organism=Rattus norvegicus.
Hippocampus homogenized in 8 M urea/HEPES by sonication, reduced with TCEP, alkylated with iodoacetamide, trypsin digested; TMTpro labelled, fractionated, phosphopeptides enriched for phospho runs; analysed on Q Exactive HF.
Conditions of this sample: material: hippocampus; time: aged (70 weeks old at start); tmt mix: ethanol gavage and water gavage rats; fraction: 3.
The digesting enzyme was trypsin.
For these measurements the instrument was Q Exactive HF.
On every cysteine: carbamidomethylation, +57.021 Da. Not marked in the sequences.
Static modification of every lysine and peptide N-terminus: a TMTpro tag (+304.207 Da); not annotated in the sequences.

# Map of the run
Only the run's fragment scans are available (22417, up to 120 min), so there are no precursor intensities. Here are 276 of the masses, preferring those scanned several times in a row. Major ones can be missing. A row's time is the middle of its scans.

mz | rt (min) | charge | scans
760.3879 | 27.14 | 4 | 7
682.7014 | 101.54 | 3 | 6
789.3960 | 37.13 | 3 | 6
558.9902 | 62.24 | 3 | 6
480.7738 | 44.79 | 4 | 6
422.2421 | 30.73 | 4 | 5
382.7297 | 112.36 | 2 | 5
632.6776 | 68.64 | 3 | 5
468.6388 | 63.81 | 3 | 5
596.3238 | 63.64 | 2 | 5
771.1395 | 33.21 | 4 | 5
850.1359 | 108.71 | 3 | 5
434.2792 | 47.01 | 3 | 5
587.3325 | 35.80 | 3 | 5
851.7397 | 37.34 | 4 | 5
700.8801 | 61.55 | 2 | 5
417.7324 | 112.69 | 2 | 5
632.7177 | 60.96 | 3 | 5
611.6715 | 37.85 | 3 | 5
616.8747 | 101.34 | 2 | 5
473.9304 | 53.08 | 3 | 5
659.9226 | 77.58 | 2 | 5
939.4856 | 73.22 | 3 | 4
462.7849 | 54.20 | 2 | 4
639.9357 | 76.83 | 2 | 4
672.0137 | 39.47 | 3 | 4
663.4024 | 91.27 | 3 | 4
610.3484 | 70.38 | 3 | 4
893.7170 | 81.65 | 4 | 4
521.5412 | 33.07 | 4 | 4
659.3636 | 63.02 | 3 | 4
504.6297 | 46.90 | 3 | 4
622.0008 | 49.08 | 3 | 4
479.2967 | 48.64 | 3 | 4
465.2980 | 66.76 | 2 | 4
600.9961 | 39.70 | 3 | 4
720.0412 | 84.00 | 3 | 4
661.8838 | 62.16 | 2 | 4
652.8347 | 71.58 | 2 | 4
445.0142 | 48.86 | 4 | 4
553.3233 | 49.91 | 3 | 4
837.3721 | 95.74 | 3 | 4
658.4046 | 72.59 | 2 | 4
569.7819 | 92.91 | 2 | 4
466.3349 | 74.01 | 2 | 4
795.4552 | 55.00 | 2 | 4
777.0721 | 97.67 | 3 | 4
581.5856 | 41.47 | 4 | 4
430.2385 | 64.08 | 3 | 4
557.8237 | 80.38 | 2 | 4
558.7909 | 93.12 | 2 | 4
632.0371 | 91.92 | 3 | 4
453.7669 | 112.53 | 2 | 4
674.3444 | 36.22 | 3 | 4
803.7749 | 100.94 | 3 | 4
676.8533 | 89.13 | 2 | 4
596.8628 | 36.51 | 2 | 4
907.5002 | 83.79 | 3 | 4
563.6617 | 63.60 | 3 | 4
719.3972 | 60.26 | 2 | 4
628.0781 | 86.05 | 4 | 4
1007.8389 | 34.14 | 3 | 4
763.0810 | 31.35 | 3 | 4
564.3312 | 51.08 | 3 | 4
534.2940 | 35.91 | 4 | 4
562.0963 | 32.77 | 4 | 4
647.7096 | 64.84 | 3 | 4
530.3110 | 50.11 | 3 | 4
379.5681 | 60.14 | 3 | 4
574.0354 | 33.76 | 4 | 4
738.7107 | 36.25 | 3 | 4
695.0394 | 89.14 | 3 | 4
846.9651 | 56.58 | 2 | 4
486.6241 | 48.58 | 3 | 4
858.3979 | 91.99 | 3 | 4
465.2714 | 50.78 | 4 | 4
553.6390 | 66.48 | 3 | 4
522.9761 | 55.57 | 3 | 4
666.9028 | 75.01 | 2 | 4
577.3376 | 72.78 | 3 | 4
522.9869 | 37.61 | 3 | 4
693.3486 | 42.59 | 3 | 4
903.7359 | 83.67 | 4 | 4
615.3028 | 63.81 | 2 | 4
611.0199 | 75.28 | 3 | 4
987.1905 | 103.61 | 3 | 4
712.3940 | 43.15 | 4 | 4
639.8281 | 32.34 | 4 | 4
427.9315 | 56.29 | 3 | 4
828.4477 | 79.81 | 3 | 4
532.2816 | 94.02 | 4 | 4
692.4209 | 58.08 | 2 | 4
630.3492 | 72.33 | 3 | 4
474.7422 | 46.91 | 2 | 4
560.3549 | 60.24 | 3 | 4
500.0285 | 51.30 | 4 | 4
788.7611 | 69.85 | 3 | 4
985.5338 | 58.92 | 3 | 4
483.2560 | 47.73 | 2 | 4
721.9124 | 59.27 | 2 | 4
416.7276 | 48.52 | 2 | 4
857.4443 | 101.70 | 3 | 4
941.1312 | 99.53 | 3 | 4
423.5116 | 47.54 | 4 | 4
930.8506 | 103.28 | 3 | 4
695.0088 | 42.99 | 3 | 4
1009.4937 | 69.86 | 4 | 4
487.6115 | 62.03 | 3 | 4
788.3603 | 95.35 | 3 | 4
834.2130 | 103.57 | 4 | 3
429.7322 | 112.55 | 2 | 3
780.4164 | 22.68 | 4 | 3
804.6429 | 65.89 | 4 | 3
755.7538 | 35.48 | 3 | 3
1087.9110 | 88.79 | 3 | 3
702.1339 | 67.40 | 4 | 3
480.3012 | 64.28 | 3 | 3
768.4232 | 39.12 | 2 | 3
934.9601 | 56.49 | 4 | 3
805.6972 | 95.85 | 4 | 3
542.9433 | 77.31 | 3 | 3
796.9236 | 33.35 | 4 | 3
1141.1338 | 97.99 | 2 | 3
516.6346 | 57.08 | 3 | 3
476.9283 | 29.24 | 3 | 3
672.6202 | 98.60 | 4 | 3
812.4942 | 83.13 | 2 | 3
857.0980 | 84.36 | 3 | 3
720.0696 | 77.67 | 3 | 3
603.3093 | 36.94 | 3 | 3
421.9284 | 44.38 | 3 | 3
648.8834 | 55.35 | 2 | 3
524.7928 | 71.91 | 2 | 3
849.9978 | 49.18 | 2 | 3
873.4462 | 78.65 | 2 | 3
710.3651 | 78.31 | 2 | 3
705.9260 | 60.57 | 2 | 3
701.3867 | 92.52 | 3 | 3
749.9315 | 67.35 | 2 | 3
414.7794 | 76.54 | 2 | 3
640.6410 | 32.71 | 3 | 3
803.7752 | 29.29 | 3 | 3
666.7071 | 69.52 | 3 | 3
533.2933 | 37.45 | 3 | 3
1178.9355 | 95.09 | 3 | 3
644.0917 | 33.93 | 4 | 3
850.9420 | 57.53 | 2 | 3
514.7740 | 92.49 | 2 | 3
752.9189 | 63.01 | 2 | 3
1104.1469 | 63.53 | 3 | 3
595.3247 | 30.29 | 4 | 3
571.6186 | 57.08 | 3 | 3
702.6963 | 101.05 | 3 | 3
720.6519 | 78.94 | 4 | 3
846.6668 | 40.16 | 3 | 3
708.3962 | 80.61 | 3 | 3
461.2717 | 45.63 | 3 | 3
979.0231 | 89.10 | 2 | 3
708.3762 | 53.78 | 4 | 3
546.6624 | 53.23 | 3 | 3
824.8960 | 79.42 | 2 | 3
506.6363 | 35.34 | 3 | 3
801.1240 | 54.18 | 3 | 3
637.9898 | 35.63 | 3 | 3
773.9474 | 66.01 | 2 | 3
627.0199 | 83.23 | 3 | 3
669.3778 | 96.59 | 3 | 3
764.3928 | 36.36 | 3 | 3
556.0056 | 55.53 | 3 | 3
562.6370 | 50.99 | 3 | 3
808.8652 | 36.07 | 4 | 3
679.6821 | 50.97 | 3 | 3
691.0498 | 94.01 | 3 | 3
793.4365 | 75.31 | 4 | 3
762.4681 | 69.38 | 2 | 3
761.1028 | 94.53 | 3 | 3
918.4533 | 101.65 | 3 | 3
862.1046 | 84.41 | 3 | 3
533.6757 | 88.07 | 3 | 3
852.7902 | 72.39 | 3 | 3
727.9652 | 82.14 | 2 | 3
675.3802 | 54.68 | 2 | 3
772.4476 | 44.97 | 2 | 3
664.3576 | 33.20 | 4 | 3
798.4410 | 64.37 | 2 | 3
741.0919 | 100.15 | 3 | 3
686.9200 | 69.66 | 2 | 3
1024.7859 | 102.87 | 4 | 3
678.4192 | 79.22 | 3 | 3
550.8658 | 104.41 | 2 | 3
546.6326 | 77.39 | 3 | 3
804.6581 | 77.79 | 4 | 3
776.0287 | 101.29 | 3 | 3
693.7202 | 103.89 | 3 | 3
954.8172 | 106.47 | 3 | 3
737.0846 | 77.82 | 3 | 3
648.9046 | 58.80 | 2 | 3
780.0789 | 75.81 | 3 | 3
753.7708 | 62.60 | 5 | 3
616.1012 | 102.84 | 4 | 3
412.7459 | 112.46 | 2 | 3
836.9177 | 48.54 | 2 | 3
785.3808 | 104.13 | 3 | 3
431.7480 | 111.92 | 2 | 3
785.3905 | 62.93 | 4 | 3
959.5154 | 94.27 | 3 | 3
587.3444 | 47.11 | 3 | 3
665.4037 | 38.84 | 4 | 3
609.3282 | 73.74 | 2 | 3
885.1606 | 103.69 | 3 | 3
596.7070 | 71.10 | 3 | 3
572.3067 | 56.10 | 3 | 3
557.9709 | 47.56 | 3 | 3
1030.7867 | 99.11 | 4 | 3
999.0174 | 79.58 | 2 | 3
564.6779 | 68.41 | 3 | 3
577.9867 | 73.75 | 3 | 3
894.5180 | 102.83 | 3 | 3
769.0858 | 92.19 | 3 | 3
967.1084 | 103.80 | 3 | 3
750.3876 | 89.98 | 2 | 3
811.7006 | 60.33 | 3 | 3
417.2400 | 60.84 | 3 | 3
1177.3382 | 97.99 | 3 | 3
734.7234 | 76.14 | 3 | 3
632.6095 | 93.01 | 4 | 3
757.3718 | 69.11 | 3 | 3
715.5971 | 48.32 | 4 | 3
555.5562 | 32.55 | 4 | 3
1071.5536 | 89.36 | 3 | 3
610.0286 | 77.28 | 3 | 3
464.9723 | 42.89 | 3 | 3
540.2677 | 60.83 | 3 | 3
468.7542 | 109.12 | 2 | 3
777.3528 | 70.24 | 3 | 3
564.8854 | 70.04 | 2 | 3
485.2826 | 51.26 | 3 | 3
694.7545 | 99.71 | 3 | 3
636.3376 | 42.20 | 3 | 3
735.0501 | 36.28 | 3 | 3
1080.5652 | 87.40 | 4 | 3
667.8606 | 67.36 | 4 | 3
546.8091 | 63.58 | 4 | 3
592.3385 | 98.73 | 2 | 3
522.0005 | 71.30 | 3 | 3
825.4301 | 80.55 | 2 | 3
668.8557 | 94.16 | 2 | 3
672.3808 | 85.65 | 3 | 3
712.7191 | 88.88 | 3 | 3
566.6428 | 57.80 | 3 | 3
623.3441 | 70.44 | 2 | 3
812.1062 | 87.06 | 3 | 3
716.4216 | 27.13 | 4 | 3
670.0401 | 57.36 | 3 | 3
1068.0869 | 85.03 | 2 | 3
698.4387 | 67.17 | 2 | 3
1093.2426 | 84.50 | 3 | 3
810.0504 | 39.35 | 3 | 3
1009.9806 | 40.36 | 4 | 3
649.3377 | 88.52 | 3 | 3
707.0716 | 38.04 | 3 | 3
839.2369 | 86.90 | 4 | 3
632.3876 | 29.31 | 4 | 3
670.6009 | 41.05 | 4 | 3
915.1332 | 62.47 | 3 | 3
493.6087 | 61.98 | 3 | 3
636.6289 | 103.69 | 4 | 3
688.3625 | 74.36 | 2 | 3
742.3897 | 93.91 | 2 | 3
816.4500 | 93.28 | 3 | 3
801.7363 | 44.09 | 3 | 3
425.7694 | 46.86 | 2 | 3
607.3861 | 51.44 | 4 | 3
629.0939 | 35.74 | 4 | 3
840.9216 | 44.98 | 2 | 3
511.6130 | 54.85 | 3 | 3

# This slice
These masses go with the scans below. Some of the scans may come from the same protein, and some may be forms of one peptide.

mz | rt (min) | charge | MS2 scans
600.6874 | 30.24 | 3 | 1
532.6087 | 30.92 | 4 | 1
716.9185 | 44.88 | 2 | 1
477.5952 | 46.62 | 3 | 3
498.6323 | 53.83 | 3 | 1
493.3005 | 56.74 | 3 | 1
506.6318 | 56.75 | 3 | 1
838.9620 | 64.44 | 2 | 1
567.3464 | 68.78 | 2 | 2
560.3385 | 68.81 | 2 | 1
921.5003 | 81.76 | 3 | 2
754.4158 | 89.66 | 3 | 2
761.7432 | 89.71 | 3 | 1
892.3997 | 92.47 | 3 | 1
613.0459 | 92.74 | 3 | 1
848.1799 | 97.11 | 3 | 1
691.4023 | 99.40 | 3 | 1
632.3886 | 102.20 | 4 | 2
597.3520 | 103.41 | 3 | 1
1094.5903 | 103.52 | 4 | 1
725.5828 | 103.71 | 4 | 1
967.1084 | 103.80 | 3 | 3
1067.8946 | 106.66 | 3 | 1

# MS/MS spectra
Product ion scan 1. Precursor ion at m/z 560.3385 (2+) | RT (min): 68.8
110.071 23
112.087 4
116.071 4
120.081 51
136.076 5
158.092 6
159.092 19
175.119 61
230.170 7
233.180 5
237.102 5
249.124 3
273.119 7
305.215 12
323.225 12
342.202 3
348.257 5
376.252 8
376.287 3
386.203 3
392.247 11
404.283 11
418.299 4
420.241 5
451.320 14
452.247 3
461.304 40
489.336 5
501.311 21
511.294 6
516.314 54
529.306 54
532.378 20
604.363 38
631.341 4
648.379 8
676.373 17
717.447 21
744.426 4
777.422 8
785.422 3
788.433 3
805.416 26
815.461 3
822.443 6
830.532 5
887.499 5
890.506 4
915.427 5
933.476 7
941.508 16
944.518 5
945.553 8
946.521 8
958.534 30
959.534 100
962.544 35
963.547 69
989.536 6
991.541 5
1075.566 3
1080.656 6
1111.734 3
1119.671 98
Call: ALDLLDR [90%]; AIDILDR [10%]
Protein: Mitogen-activated protein kinase 3 (Mapk3, P21708) (or a close relative)
Fragment assignments (top candidate): [(175.119, "y1"), (516.314, "y4"), (631.341, "y5"), (744.426, "y6"), (376.252, "b1"), (489.336, "b2"), (604.363, "b3"), (717.447, "b4"), (830.532, "b5"), (945.553, "b6"), (158.092, "y1-17"), (273.119, "y2-17"), (386.203, "y3-17"), (348.257, "a1"), (1119.671, "p"), (342.202, "LDL internal"), (112.087, "immonium R-17"), (305.215, "cleaved tag")]

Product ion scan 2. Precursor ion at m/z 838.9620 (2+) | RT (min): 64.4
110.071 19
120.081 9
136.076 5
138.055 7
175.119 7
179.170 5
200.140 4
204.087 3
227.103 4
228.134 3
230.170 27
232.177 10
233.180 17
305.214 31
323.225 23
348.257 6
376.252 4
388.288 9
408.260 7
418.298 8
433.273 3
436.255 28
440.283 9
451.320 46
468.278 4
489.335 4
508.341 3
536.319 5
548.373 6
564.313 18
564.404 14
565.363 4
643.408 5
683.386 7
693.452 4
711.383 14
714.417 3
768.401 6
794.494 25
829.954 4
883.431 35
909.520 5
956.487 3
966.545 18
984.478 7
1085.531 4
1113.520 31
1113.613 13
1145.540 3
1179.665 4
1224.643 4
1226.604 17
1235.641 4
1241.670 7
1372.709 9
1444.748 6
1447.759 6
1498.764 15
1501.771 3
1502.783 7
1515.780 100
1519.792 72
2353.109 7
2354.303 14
Call: MQFGDTEIK [99%]
Protein: Heat shock 70 kDa protein 12A (Hspa12a, A0A8I6A691)
Fragment assignments: [(451.320, "y1"), (564.404, "y2"), (693.452, "y3"), (794.494, "y4"), (909.520, "y5"), (966.545, "y6"), (1113.613, "y7"), (1241.670, "y8"), (436.255, "b1"), (564.313, "b2"), (711.383, "b3"), (768.401, "b4"), (883.431, "b5"), (984.478, "b6"), (1113.520, "b7"), (1226.604, "b8"), (1224.643, "y8-17"), (408.260, "a1"), (536.319, "a2"), (683.386, "a3"), (956.487, "a6"), (1085.531, "a7"), (829.954, "p-18^2+"), (120.081, "immonium F"), (305.214, "cleaved tag")]

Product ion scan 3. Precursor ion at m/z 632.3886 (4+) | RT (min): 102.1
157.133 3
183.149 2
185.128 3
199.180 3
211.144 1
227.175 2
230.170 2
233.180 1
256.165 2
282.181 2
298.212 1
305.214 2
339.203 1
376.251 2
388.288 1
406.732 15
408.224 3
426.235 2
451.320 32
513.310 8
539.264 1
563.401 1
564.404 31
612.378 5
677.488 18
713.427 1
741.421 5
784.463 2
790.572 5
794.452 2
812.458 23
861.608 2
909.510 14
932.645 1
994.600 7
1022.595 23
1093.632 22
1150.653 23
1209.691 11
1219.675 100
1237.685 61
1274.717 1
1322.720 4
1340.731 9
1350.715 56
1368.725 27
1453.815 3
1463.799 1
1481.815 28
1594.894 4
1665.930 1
Call: AHVEAPIAGSMILAAILLK [99%]
Protein: NADH-ubiquinone oxidoreductase chain 4 (Mt-nd4, P05508)
Fragment assignments: [(451.320, "y1"), (564.404, "y2"), (677.488, "y3"), (790.572, "y4"), (861.608, "y5"), (932.645, "y6"), (376.251, "b1"), (513.310, "b2"), (612.378, "b3"), (741.421, "b4"), (812.458, "b5"), (406.732, "b5^2+"), (909.510, "b6"), (1022.595, "b7"), (1093.632, "b8"), (1150.653, "b9"), (1237.685, "b10"), (1368.725, "b11"), (1481.815, "b12"), (1594.894, "b13"), (1665.930, "b14"), (794.452, "b5-18"), (1219.675, "b10-18"), (1350.715, "b11-18"), (1463.799, "b12-18"), (713.427, "a4"), (784.463, "a5"), (994.600, "a7"), (1209.691, "a10"), (1340.731, "a11"), (1453.815, "a12"), (157.133, "IA-28 internal"), (183.149, "PI-28 internal"), (185.128, "IA internal"), (199.180, "IL-28 internal"), (211.144, "PI internal"), (227.175, "IL internal"), (256.165, "LAA internal"), (282.181, "API internal"), (298.212, "ILA internal"), (339.203, "PIAG internal"), (426.235, "PIAGS internal"), (305.214, "cleaved tag")]

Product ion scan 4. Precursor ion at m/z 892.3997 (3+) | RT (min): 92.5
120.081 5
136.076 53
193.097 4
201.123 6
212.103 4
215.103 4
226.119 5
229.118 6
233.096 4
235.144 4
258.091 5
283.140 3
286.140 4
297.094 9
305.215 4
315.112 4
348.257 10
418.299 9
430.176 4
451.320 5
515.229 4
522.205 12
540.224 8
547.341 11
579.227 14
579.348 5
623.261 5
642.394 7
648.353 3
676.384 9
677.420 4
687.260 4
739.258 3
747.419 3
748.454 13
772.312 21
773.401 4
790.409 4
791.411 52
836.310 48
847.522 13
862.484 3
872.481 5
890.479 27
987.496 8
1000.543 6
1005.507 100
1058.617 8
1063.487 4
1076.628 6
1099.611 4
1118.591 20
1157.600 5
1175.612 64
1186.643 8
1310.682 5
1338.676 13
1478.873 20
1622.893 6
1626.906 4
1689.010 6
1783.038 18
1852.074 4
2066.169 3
Call: LEEDVDLGYVEDGTPCGPQM(ox)M [65%]; LEEDVDLGYVEDGTPCGPQMM(ox) [35%]
Protein: ADAM metallopeptidase domain 22 (Adam22, A0A8I5Y6E8)
Fragment assignments (top candidate): [(297.094, "y2"), (522.205, "y4"), (579.227, "y5"), (739.258, "y6"), (836.310, "y7"), (418.299, "b1"), (547.341, "b2"), (676.384, "b3"), (791.411, "b4"), (890.479, "b5"), (1005.507, "b6"), (1118.591, "b7"), (1175.612, "b8"), (1338.676, "b9"), (233.096, "y2-64"), (515.229, "y5-64"), (772.312, "y7-64"), (773.401, "b4-18"), (987.496, "b6-18"), (1157.600, "b8-18"), (862.484, "a5"), (1310.682, "a9"), (201.123, "DL-28 internal"), (215.103, "DV internal"), (226.119, "PQ internal"), (229.118, "DL internal"), (258.091, "PC internal"), (283.140, "GPQ internal"), (286.140, "DLG internal"), (315.112, "PCG internal"), (430.176, "GPQM(ox) internal"), (540.224, "PCGPQ internal"), (687.260, "PCGPQM(ox) internal"), (136.076, "immonium Y"), (305.215, "cleaved tag")]

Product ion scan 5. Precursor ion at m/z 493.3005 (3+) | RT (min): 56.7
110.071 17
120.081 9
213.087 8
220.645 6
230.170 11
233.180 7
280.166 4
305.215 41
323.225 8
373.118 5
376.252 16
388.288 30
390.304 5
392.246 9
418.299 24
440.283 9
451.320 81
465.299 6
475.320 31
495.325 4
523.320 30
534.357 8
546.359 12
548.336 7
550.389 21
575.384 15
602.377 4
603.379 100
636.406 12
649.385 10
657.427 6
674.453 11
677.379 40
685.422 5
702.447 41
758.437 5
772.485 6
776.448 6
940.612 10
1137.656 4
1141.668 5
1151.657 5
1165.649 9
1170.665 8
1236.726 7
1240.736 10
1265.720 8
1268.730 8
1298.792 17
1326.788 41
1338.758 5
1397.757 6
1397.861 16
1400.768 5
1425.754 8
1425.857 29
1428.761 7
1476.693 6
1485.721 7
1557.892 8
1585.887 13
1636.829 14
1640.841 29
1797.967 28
Call: LGQVVED(-h2o)K [75%]; LGQVVE(-h2o)DK [10%]
Protein: cGMP-dependent 3',5'-cyclic phosphodiesterase (Pde2a, Q01062)
Fragment assignments (top candidate): [(451.320, "y1"), (548.336, "y2"), (677.379, "y3"), (776.448, "y4"), (418.299, "b1"), (475.320, "b2"), (603.379, "b3"), (702.447, "b4"), (758.437, "y4-18"), (685.422, "b4-17"), (390.304, "a1"), (575.384, "a3"), (674.453, "a4"), (305.215, "cleaved tag")]

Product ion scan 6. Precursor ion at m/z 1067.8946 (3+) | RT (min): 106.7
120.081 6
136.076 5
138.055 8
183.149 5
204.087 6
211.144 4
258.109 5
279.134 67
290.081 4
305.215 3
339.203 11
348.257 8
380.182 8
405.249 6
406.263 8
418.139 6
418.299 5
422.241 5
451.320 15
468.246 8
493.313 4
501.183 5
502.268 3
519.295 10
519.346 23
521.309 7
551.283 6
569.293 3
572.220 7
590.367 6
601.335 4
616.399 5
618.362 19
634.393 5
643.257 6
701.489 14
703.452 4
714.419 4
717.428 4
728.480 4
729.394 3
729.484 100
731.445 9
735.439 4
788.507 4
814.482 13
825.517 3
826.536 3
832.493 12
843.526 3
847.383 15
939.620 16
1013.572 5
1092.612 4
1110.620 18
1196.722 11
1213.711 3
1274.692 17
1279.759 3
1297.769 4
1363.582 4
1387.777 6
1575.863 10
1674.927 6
Call: TLPIPLQETYDVCEQPPPLNVLTPY [99%]
Protein: Actin-binding protein WASF1 (Wasf1, Q5BJU7)
Fragment assignments: [(279.134, "y2"), (380.182, "y3"), (1013.572, "y9"), (1110.620, "y10"), (406.263, "b1"), (519.346, "b2"), (616.399, "b3"), (729.484, "b4"), (826.536, "b5"), (939.620, "b6"), (1196.722, "b8"), (1297.769, "b9"), (1575.863, "b11"), (1674.927, "b12"), (1092.612, "y10-18"), (1279.759, "b9-18"), (701.489, "a4"), (183.149, "LP-28 internal"), (211.144, "LP internal"), (258.109, "QE internal"), (290.081, "CE internal"), (339.203, "PLQ internal"), (405.249, "PPPL internal"), (418.139, "CEQ internal"), (422.241, "PPLN internal"), (468.246, "PLQE internal"), (519.295, "PPPLN internal"), (521.309, "PPLNV internal"), (569.293, "PLQET internal"), (618.362, "PPPLNV internal"), (634.393, "PPLNVL internal"), (136.076, "immonium Y"), (305.215, "cleaved tag")]

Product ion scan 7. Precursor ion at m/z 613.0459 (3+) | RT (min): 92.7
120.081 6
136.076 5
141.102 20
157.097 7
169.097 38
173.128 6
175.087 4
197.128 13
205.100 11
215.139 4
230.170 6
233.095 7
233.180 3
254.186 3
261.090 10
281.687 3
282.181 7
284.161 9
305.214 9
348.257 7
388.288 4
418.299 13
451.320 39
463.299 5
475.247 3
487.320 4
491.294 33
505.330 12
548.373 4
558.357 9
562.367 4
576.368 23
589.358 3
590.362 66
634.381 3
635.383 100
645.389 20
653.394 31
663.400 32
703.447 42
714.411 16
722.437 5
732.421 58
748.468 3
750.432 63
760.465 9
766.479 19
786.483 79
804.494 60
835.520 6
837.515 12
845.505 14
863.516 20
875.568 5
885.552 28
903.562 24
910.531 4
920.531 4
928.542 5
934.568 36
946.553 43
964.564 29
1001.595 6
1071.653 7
Call: WVITVPAIW(ox)K [85%]; WVLTVPAIW(ox)K [5%]
Protein: Heat shock 70 kDa protein 12A (Hspa12a, A0A8I6A691)
Fragment assignments (top candidate): [(451.320, "y1"), (653.394, "y2"), (766.479, "y3"), (837.515, "y4"), (934.568, "y5"), (491.294, "b1"), (590.362, "b2"), (703.447, "b3"), (804.494, "b4"), (903.562, "b5"), (1071.653, "b7"), (635.383, "y2-18"), (748.468, "y3-18"), (786.483, "b4-18"), (885.552, "b5-18"), (463.299, "a1"), (562.367, "a2"), (875.568, "a5"), (141.102, "PA-28 internal"), (169.097, "PA internal"), (197.128, "VP internal"), (215.139, "IT internal"), (282.181, "PAI internal"), (305.214, "cleaved tag")]

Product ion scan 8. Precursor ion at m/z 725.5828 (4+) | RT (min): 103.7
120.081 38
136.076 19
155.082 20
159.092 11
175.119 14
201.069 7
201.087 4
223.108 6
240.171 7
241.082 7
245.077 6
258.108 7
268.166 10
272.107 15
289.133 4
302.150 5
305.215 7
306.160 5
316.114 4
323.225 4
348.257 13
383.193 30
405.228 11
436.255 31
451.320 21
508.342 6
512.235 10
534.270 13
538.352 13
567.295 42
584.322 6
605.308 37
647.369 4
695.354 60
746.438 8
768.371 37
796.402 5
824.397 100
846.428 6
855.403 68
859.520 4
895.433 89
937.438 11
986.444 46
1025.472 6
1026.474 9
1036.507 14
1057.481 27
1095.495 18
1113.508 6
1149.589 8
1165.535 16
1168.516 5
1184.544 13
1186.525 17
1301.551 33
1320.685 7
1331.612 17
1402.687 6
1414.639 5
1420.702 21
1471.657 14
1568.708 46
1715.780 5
Call: MMQEAMSAFPGIDEAMSYAEVMR [99%]
Protein: ATPase Get3 (Get3, G3V9T7)
Fragment assignments: [(175.119, "y1"), (306.160, "y2"), (405.228, "y3"), (534.270, "y4"), (605.308, "y5"), (768.371, "y6"), (855.403, "y7"), (986.444, "y8"), (1057.481, "y9"), (1186.525, "y10"), (1301.551, "y11"), (1414.639, "y12"), (1471.657, "y13"), (1568.708, "y14"), (1715.780, "y15"), (436.255, "b1"), (567.295, "b2"), (695.354, "b3"), (824.397, "b4"), (895.433, "b5"), (1026.474, "b6"), (1113.508, "b7"), (1184.544, "b8"), (1331.612, "b9"), (289.133, "y2-17"), (1168.516, "y10-18"), (1095.495, "b7-18"), (796.402, "a4"), (155.082, "PG internal"), (201.087, "EA internal"), (245.077, "DE internal"), (258.108, "QE internal"), (268.166, "PGI internal"), (302.150, "FPG internal"), (316.114, "DEA internal"), (383.193, "PGID internal"), (512.235, "PGIDE internal"), (120.081, "immonium F"), (136.076, "immonium Y"), (305.215, "cleaved tag")]

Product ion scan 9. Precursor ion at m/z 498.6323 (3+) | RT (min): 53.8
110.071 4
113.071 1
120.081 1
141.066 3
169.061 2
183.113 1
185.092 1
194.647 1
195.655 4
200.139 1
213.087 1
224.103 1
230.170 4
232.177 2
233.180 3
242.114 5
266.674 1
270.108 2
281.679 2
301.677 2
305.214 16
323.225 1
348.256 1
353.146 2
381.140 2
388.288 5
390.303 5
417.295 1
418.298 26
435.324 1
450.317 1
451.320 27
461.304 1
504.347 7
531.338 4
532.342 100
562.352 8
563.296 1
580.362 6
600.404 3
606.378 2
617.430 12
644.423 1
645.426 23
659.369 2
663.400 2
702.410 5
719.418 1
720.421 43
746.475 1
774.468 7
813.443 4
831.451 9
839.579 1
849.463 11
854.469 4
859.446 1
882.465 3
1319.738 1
Call: LNIEGT(-h2o)EK [85%]
Protein: ADAM metallopeptidase domain 22 (Adam22, A0A8I5Y6E8)
Fragment assignments: [(451.320, "y1"), (580.362, "y2"), (663.400, "y3"), (720.421, "y4"), (849.463, "y5"), (418.298, "b1"), (532.342, "b2"), (645.426, "b3"), (774.468, "b4"), (562.352, "y2-18"), (281.679, "y2-18^2+"), (702.410, "y4-18"), (831.451, "y5-18"), (390.303, "a1"), (504.347, "a2"), (617.430, "a3"), (746.475, "a4"), (113.071, "GT(-h2o)-28 internal"), (141.066, "GT(-h2o) internal"), (185.092, "T(-h2o)E-28 internal"), (213.087, "T(-h2o)E internal"), (270.108, "EGT(-h2o) internal"), (305.214, "cleaved tag")]

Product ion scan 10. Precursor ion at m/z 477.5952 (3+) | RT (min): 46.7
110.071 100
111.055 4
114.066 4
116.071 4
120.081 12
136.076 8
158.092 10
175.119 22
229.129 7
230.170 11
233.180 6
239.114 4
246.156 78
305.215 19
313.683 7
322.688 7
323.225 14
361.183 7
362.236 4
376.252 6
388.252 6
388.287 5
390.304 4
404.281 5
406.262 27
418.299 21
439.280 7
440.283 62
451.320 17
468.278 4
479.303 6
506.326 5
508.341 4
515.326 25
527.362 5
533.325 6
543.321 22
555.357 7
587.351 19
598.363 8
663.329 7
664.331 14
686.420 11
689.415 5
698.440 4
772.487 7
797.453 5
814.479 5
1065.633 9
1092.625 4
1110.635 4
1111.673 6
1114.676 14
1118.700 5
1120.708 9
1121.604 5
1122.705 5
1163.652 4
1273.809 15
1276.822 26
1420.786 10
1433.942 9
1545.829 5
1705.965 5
Call: no reliable match

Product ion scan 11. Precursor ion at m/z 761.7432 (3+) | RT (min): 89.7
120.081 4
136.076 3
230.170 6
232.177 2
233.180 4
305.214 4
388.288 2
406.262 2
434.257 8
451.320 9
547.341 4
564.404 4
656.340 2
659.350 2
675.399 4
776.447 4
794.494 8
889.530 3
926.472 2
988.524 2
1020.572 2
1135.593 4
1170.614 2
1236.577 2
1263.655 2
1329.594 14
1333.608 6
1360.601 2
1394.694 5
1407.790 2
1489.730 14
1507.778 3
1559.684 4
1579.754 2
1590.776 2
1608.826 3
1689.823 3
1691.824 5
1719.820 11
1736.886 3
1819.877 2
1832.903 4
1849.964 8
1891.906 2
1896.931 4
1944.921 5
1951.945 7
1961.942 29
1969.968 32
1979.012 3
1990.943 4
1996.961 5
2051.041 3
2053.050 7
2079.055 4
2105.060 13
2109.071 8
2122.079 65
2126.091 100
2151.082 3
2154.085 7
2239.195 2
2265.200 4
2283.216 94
Against scan 2, the neutral mass is about 606.30 Da heavier. The peaks in common include that scan's y1, y2 and y4. Shifted by that mass: scan 2's b5 to 1489.730 (b10 here), b6 to 1590.776 (b11 here), b7 to 1719.820 (b12 here), b8 to 1832.903 (b13 here).
Call: EIQTLMQFGDTEIK with a sodium ion in place of a proton (+21.982 Da) (unlocalised) [90%]
Protein: Heat shock 70 kDa protein 12A (Hspa12a, A0A8I6A691)
Fragment assignments: [(451.320, "y1"), (564.404, "y2"), (794.494, "y4"), (988.524, "y6"), (1135.593, "y7"), (1263.655, "y8"), (1394.694, "y9"), (1507.778, "y10"), (1608.826, "y11"), (1736.886, "y12"), (1849.964, "y13"), (434.257, "b1"), (547.341, "b2"), (675.399, "b3"), (776.447, "b4"), (889.530, "b5"), (1020.572, "b6"), (1489.730, "b10"), (1590.776, "b11"), (1719.820, "b12"), (1832.903, "b13"), (406.262, "a1"), (1691.824, "a12"), (2283.216, "p"), (120.081, "immonium F"), (305.214, "cleaved tag")]

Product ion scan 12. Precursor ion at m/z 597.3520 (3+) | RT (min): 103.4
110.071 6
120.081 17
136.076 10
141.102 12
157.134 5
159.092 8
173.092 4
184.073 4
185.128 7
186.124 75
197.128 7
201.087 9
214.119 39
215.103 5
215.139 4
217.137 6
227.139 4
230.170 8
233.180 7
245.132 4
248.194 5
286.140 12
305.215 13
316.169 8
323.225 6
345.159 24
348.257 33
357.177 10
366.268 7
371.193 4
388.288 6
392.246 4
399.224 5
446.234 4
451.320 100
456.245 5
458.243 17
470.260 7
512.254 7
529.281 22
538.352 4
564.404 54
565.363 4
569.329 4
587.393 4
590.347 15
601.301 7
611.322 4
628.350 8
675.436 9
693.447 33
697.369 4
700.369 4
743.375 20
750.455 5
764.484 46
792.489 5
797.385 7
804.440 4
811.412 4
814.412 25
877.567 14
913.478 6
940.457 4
Call: unknown

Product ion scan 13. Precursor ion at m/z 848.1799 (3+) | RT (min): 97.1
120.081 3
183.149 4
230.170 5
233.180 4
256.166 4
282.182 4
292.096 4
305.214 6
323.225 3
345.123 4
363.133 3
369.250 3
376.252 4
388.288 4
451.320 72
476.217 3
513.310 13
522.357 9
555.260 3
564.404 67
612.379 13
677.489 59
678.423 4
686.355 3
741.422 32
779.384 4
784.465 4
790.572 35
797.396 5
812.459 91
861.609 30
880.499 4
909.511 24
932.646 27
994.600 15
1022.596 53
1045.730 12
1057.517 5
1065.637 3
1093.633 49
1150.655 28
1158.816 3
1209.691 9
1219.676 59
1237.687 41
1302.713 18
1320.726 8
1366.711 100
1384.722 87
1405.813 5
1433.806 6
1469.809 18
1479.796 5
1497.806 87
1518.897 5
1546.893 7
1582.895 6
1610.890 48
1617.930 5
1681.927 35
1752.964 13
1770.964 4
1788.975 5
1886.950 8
Relative to scan 3, this peptide measures about 15.99 Da heavier. Recurring here: that scan's b9, b10, y1, y2, y3, y4, y5 and y6. Shifted by that mass: that scan's b11 to 1384.722, b12 to 1497.806, b13 to 1610.890, b14 to 1681.927.
Call: AHVEAPIAGSM(ox)ILAAILLK [99%]
Protein: NADH-ubiquinone oxidoreductase chain 4 (Mt-nd4, P05508)
Fragment assignments: [(451.320, "y1"), (564.404, "y2"), (677.489, "y3"), (790.572, "y4"), (861.609, "y5"), (932.646, "y6"), (1045.730, "y7"), (1158.816, "y8"), (376.252, "b1"), (513.310, "b2"), (612.379, "b3"), (741.422, "b4"), (812.459, "b5"), (909.511, "b6"), (1022.596, "b7"), (1093.633, "b8"), (1150.655, "b9"), (1237.687, "b10"), (1384.722, "b11"), (1497.806, "b12"), (1610.890, "b13"), (1681.927, "b14"), (1752.964, "b15"), (1219.676, "b10-18"), (1320.726, "b11-64"), (1366.711, "b11-18"), (1433.806, "b12-64"), (1479.796, "b12-18"), (1546.893, "b13-64"), (1617.930, "b14-64"), (784.465, "a5"), (994.600, "a7"), (1065.637, "a8"), (1209.691, "a10"), (1469.809, "a12"), (1582.895, "a13"), (256.166, "LAA internal"), (282.182, "API internal"), (292.096, "GSM(ox) internal"), (363.133, "AGSM(ox) internal"), (369.250, "ILAA internal"), (305.214, "cleaved tag")]

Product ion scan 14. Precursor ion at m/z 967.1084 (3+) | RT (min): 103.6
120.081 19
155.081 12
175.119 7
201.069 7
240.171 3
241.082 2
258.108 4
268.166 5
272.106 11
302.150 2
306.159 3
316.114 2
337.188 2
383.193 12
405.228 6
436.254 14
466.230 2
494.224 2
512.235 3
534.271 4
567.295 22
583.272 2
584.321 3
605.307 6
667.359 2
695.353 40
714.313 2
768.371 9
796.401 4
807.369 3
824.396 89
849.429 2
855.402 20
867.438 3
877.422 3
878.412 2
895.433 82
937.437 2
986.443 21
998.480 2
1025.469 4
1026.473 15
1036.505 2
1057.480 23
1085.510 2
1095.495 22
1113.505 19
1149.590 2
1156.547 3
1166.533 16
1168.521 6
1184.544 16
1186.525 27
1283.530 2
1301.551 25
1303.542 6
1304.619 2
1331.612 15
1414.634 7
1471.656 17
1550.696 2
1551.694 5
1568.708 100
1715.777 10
Same neutral mass as scan 8, in a different charge state and at about the same time. The peaks in common include scan 8's y8, y9, y10, y11, y12, y13, y14 and y15.
Call: MMQEAMSAFPGIDEAMSYAEVMR [99%]
Protein: ATPase Get3 (Get3, G3V9T7)
Fragment assignments: [(175.119, "y1"), (306.159, "y2"), (405.228, "y3"), (534.271, "y4"), (605.307, "y5"), (768.371, "y6"), (855.402, "y7"), (986.443, "y8"), (1057.480, "y9"), (1186.525, "y10"), (1301.551, "y11"), (1414.634, "y12"), (1471.656, "y13"), (1568.708, "y14"), (1715.777, "y15"), (436.254, "b1"), (567.295, "b2"), (695.353, "b3"), (824.396, "b4"), (895.433, "b5"), (1026.473, "b6"), (1113.505, "b7"), (1184.544, "b8"), (1331.612, "b9"), (1168.521, "y10-18"), (1283.530, "y11-18"), (1550.696, "y14-18"), (1551.694, "y14-17"), (807.369, "b4-17"), (877.422, "b5-18"), (878.412, "b5-17"), (1095.495, "b7-18"), (1166.533, "b8-18"), (667.359, "a3"), (796.401, "a4"), (867.438, "a5"), (998.480, "a6"), (1085.510, "a7"), (1156.547, "a8"), (155.081, "PG internal"), (258.108, "QE internal"), (268.166, "PGI internal"), (302.150, "FPG internal"), (316.114, "DEA internal"), (383.193, "PGID internal"), (512.235, "PGIDE internal"), (583.272, "PGIDEA internal"), (120.081, "immonium F")]

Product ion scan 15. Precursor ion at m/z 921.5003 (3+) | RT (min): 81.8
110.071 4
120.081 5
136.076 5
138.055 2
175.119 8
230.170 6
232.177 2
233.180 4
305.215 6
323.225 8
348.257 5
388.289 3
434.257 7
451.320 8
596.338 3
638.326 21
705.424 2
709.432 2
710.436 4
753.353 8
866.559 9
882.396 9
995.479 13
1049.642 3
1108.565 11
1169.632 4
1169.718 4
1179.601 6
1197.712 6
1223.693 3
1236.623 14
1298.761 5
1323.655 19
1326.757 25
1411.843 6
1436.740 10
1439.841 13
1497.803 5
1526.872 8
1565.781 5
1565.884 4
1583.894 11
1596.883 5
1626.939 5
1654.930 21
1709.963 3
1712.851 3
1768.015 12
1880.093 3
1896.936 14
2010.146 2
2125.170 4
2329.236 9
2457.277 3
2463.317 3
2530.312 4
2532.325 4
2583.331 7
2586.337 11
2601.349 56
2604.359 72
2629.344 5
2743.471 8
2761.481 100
Call: EKPSFELSGALLEDTNTFR [99%]
Protein: Smad nuclear interacting protein 1 (Snip1, Q5M9G6)
Fragment assignments: [(175.119, "y1"), (638.326, "y5"), (753.353, "y6"), (882.396, "y7"), (995.479, "y8"), (1108.565, "y9"), (1179.601, "y10"), (1236.623, "y11"), (1323.655, "y12"), (1436.740, "y13"), (1565.781, "y14"), (1712.851, "y15"), (1896.936, "y17"), (2329.236, "y18"), (434.257, "b1"), (866.559, "b2"), (1197.712, "b5"), (1326.757, "b6"), (1439.841, "b7"), (1526.872, "b8"), (1583.894, "b9"), (1654.930, "b10"), (1768.015, "b11"), (2010.146, "b13"), (2125.170, "b14"), (1565.884, "b9-18"), (1169.718, "a5"), (1298.761, "a6"), (1411.843, "a7"), (1626.939, "a10"), (120.081, "immonium F"), (305.215, "cleaved tag")]

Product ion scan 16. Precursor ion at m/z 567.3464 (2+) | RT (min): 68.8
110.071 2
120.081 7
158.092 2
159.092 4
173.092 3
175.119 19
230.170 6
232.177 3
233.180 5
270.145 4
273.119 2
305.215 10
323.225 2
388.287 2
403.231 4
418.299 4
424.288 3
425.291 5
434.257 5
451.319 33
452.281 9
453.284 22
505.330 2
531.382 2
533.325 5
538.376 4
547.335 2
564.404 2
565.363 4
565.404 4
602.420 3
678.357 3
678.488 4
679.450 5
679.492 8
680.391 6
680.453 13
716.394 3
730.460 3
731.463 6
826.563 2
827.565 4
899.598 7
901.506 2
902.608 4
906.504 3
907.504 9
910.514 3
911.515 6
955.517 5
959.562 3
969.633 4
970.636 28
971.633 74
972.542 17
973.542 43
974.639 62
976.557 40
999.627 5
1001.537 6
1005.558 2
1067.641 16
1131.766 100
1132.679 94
Call: LLAELDR [90%]
Protein: GTP-binding protein REM 2 (Rem2, Q9WTY2)
Fragment assignments: [(175.119, "y1"), (403.231, "y3"), (716.394, "y6"), (418.299, "b1"), (531.382, "b2"), (602.420, "b3"), (731.463, "b4"), (158.092, "y1-17"), (273.119, "y2-17"), (305.215, "cleaved tag")]

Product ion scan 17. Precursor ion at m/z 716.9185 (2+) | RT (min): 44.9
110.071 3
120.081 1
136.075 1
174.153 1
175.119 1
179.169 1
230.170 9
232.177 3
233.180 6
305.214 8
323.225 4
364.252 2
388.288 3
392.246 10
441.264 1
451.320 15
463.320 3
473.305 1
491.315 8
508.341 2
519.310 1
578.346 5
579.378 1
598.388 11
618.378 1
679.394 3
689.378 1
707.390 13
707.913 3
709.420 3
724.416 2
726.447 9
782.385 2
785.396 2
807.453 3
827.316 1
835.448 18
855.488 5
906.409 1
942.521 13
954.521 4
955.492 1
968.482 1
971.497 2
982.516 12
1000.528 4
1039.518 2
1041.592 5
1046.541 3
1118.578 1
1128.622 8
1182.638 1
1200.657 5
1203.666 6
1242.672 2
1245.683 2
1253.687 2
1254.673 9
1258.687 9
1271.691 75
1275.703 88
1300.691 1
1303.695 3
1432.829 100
Call: SVSEQFK [99%]
Protein: ATPase Get3 (Get3, G3V9T7)
Fragment assignments: [(451.320, "y1"), (598.388, "y2"), (726.447, "y3"), (855.488, "y4"), (942.521, "y5"), (1041.592, "y6"), (392.246, "b1"), (491.315, "b2"), (578.346, "b3"), (707.390, "b4"), (835.448, "b5"), (982.516, "b6"), (709.420, "y3-17"), (473.305, "b2-18"), (689.378, "b4-18"), (364.252, "a1"), (463.320, "a2"), (679.394, "a4"), (807.453, "a5"), (954.521, "a6"), (707.913, "p-18^2+"), (1432.829, "p"), (120.081, "immonium F"), (305.214, "cleaved tag")]

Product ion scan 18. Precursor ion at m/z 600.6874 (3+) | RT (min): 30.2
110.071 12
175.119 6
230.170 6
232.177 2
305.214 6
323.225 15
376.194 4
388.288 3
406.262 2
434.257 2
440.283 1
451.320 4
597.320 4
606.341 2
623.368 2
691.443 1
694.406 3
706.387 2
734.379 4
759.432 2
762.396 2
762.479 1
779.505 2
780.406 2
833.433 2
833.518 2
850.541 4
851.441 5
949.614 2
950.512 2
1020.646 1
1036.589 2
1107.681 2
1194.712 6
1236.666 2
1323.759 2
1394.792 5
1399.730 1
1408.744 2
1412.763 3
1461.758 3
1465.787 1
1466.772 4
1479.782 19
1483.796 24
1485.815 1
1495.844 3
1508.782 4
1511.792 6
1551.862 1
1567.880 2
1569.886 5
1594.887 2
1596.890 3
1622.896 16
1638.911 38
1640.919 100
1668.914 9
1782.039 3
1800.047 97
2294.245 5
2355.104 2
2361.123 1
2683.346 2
Call: TAESSAVAATKR [90%]
Protein: NADH dehydrogenase [ubiquinone] 1 alpha subcomplex subunit 7 (Ndufa7, F7FE81)
Fragment assignments: [(175.119, "y1"), (779.505, "y4"), (850.541, "y5"), (949.614, "y6"), (1020.646, "y7"), (1107.681, "y8"), (1194.712, "y9"), (1323.759, "y10"), (1394.792, "y11"), (406.262, "b1"), (606.341, "b3"), (780.406, "b5"), (851.441, "b6"), (950.512, "b7"), (691.443, "y3-17"), (762.479, "y4-17"), (833.518, "y5-17"), (762.396, "b5-18"), (833.433, "b6-18"), (1800.047, "p"), (305.214, "cleaved tag")]

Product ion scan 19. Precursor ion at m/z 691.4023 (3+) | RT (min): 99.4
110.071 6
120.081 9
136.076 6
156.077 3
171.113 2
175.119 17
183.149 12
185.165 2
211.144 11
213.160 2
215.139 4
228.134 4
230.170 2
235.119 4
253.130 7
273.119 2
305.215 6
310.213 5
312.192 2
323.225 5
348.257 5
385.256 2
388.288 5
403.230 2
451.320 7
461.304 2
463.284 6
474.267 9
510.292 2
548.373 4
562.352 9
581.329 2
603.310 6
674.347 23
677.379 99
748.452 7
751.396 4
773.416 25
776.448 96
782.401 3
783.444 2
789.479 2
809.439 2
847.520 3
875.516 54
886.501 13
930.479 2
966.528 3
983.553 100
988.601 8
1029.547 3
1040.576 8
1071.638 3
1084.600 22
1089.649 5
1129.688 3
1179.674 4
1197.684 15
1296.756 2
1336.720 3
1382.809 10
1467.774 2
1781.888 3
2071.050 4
Call: GTVDVVLTPLVAEALDR [99%]
Protein: Bridge-like lipid transfer protein family member 1 (Bltp1, F1LVK0)
Fragment assignments: [(175.119, "y1"), (403.230, "y3"), (474.267, "y4"), (603.310, "y5"), (674.347, "y6"), (773.416, "y7"), (886.501, "y8"), (983.553, "y9"), (1084.600, "y10"), (1197.684, "y11"), (1296.756, "y12"), (463.284, "b2"), (562.352, "b3"), (677.379, "b4"), (776.448, "b5"), (875.516, "b6"), (988.601, "b7"), (1089.649, "b8"), (273.119, "y2-17"), (966.528, "y9-17"), (1179.674, "y11-18"), (1071.638, "b8-18"), (748.452, "a5"), (847.520, "a6"), (171.113, "VA internal"), (183.149, "PL-28 internal"), (185.165, "VL-28 internal"), (211.144, "PL internal"), (213.160, "VL internal"), (215.139, "LT internal"), (310.213, "PLV internal"), (312.192, "LTP internal"), (510.292, "PLVAE internal"), (581.329, "PLVAEA internal"), (305.215, "cleaved tag")]

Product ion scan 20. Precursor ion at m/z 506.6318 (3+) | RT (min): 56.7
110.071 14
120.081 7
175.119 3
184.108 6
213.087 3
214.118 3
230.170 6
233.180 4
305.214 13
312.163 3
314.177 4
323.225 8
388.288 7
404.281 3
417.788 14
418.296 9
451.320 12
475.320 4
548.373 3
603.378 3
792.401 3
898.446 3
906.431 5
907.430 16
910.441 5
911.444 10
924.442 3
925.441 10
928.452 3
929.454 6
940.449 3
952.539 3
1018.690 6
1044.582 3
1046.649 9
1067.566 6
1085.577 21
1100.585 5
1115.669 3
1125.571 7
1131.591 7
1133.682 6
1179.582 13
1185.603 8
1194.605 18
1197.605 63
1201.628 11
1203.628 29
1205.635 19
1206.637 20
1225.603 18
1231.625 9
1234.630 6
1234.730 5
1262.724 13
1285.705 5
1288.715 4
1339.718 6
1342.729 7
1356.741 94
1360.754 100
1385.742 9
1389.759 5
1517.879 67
Call: LGQVVEDK, carrying a sodium ion in place of a proton (+21.982 Da) at an undetermined site [30%]
Protein: cGMP-dependent 3',5'-cyclic phosphodiesterase (Pde2a, Q01062), if the peptide is right
Fragment assignments: [(451.320, "y1"), (1100.585, "y7"), (418.296, "b1"), (475.320, "b2"), (603.378, "b3"), (952.539, "b6"), (1067.566, "b7"), (1517.879, "p"), (305.214, "cleaved tag")]

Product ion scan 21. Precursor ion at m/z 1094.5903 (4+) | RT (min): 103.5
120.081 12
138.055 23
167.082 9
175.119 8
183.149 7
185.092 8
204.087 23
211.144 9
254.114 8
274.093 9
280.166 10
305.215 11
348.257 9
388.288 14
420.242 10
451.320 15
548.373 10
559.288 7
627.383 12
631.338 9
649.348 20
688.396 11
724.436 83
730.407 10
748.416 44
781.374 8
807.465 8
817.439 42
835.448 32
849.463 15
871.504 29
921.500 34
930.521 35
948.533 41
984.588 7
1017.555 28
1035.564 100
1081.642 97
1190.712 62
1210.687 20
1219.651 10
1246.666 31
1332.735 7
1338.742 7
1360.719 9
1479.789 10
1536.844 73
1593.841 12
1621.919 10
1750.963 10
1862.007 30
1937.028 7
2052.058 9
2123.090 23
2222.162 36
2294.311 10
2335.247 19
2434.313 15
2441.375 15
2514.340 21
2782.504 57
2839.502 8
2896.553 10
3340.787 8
Call: DQTVSLSPSLFNPEDFKPLDPTQEPIFPPELLR [99%]
Protein: Xanthine dehydrogenase/oxidase (Xdh, P22985)
Fragment assignments: [(175.119, "y1"), (627.383, "y5"), (724.436, "y6"), (871.504, "y7"), (984.588, "y8"), (1081.642, "y9"), (1210.687, "y10"), (1338.742, "y11"), (1536.844, "y13"), (1862.007, "y16"), (2294.311, "y17"), (2441.375, "y18"), (2782.504, "y21"), (2896.553, "y22"), (3340.787, "y26"), (420.242, "b1"), (649.348, "b3"), (748.416, "b4"), (835.448, "b5"), (948.533, "b6"), (1035.564, "b7"), (1219.651, "b9"), (1332.735, "b10"), (1479.789, "b11"), (1593.841, "b12"), (2514.340, "b17"), (2839.502, "b20"), (631.338, "b3-18"), (730.407, "b4-18"), (817.439, "b5-18"), (930.521, "b6-18"), (1017.555, "b7-18"), (167.082, "SP-18 internal"), (183.149, "PL-28 internal"), (185.092, "SP internal"), (211.144, "PL internal"), (559.288, "PSLFN internal"), (921.500, "PEDFK internal"), (120.081, "immonium F"), (305.215, "cleaved tag")]

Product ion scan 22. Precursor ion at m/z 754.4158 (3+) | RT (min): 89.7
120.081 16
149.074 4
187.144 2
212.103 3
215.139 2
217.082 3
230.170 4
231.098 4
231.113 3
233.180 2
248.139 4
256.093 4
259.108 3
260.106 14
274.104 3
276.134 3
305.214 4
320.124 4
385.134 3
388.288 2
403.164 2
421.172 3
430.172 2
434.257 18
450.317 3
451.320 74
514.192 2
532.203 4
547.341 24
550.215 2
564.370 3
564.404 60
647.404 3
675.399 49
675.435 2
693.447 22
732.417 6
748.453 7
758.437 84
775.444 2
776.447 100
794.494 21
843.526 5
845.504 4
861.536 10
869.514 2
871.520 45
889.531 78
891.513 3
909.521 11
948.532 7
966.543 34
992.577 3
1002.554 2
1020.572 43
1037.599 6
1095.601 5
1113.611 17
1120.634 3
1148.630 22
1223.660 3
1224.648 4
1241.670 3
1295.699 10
Relative to scan 11, this peptide measures about 21.98 Da lighter. Shared peaks include that scan's b2, b3, b4, b5, b6, y1, y2 and y4. Moved by the same mass: that scan's y6 to 966.543, y7 to 1113.611, y8 to 1241.670.
Call: EIQTLMQFGDTEIK [99%]
Protein: Heat shock 70 kDa protein 12A (Hspa12a, A0A8I6A691)
Fragment assignments: [(451.320, "y1"), (564.404, "y2"), (693.447, "y3"), (794.494, "y4"), (909.521, "y5"), (966.543, "y6"), (1113.611, "y7"), (1241.670, "y8"), (434.257, "b1"), (547.341, "b2"), (675.399, "b3"), (776.447, "b4"), (889.531, "b5"), (1020.572, "b6"), (1148.630, "b7"), (1295.699, "b8"), (675.435, "y3-18"), (891.513, "y5-18"), (948.532, "y6-18"), (1095.601, "y7-18"), (1223.660, "y8-18"), (1224.648, "y8-17"), (758.437, "b4-18"), (871.520, "b5-18"), (1002.554, "b6-18"), (647.404, "a3"), (748.453, "a4"), (861.536, "a5"), (992.577, "a6"), (1120.634, "a7"), (187.144, "TL-28 internal"), (215.139, "TL internal"), (217.082, "DT internal"), (231.098, "TE internal"), (248.139, "QF-28 internal"), (256.093, "GDT-18 internal"), (260.106, "MQ internal"), (274.104, "GDT internal"), (276.134, "QF internal"), (320.124, "FGD internal"), (421.172, "FGDT internal"), (120.081, "immonium F"), (305.214, "cleaved tag")]

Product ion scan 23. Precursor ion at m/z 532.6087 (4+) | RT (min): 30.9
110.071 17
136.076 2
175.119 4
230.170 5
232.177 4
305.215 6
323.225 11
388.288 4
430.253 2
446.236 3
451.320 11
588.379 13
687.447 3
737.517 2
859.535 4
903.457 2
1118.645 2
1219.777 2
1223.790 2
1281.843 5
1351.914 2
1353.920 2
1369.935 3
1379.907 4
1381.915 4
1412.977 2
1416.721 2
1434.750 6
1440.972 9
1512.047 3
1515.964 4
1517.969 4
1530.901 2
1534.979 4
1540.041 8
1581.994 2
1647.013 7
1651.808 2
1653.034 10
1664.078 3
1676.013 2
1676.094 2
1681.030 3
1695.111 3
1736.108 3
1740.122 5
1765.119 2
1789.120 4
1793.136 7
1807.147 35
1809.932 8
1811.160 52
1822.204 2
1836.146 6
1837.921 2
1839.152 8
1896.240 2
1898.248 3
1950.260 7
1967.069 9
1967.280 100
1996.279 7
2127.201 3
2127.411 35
Call: KKVTAVHK [90%]
Protein: Isocitrate dehydrogenase [NAD] subunit gamma 1, mitochondrial (Idh3g, P41565)
Fragment assignments: [(451.320, "y1"), (588.379, "y2"), (687.447, "y3"), (859.535, "y5"), (737.517, "b1"), (1369.935, "b4"), (1440.972, "b5"), (1540.041, "b6"), (1351.914, "b4-18"), (1412.977, "a5"), (1512.047, "a6"), (2127.411, "p"), (110.071, "immonium H"), (305.215, "cleaved tag")]

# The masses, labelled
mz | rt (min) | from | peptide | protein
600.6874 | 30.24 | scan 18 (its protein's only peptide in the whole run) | TAESSAVAATKR | Ndufa7 (rests on one peptide)
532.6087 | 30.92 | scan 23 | KKVTAVHK | Idh3g
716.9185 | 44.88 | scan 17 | SVSEQFK | Get3
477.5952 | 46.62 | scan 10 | no label | -
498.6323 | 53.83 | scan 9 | LNIEGT(-h2o)EK | Adam22
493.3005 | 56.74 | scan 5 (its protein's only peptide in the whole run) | LGQVVED(-h2o)K (site uncertain) | Pde2a (rests on one peptide)
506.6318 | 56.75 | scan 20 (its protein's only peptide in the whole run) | LGQVVEDK + a sodium ion in place of a proton (+21.982 Da) (site open) (only a guess) | Pde2a, if the peptide is right (rests on one peptide)
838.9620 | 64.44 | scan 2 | MQFGDTEIK | Hspa12a
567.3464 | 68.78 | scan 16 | LLAELDR | Rem2
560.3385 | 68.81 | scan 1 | ALDLLDR | Mapk3 (or a close relative)
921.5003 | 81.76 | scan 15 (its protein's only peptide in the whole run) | EKPSFELSGALLEDTNTFR | Snip1 (rests on one peptide)
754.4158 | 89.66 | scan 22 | EIQTLMQFGDTEIK | Hspa12a
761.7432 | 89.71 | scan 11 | EIQTLMQFGDTEIK with a sodium ion in place of a proton (+21.982 Da); the site is not settled | Hspa12a
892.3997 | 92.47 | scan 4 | LEEDVDLGYVEDGTPCGPQM(ox)M (site uncertain) | Adam22
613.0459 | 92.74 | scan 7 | WVITVPAIW(ox)K | Hspa12a
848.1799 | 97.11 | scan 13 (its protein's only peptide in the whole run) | AHVEAPIAGSM(ox)ILAAILLK | Mt-nd4 (rests on one peptide)
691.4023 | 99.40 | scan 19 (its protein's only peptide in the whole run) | GTVDVVLTPLVAEALDR | Bltp1 (rests on one peptide)
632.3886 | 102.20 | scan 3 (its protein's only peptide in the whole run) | AHVEAPIAGSMILAAILLK | Mt-nd4 (rests on one peptide)
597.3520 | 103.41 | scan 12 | no label | -
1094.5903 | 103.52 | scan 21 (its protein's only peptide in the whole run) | DQTVSLSPSLFNPEDFKPLDPTQEPIFPPELLR | Xdh (rests on one peptide)
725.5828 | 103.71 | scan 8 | MMQEAMSAFPGIDEAMSYAEVMR | Get3
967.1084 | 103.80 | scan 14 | MMQEAMSAFPGIDEAMSYAEVMR | Get3
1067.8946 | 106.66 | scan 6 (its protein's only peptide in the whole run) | TLPIPLQETYDVCEQPPPLNVLTPY | Wasf1 (rests on one peptide)

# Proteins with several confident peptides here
- Scans 2, 7, 11 and 22: 3 peptides of Heat shock 70 kDa protein 12A (Hspa12a, A0A8I6A691). These scans cover residues 215-224 and 657-670 of its 691 residues.
- Scans 4 and 9: 2 peptides of ADAM metallopeptidase domain 22 (Adam22, A0A8I5Y6E8). These scans cover residues 570-577 and 639-659 of its 967 residues.
- Scans 8, 14 and 17: 2 peptides of ATPase Get3 (Get3, G3V9T7). These scans cover residues 131-153 and 231-237 of its 348 residues.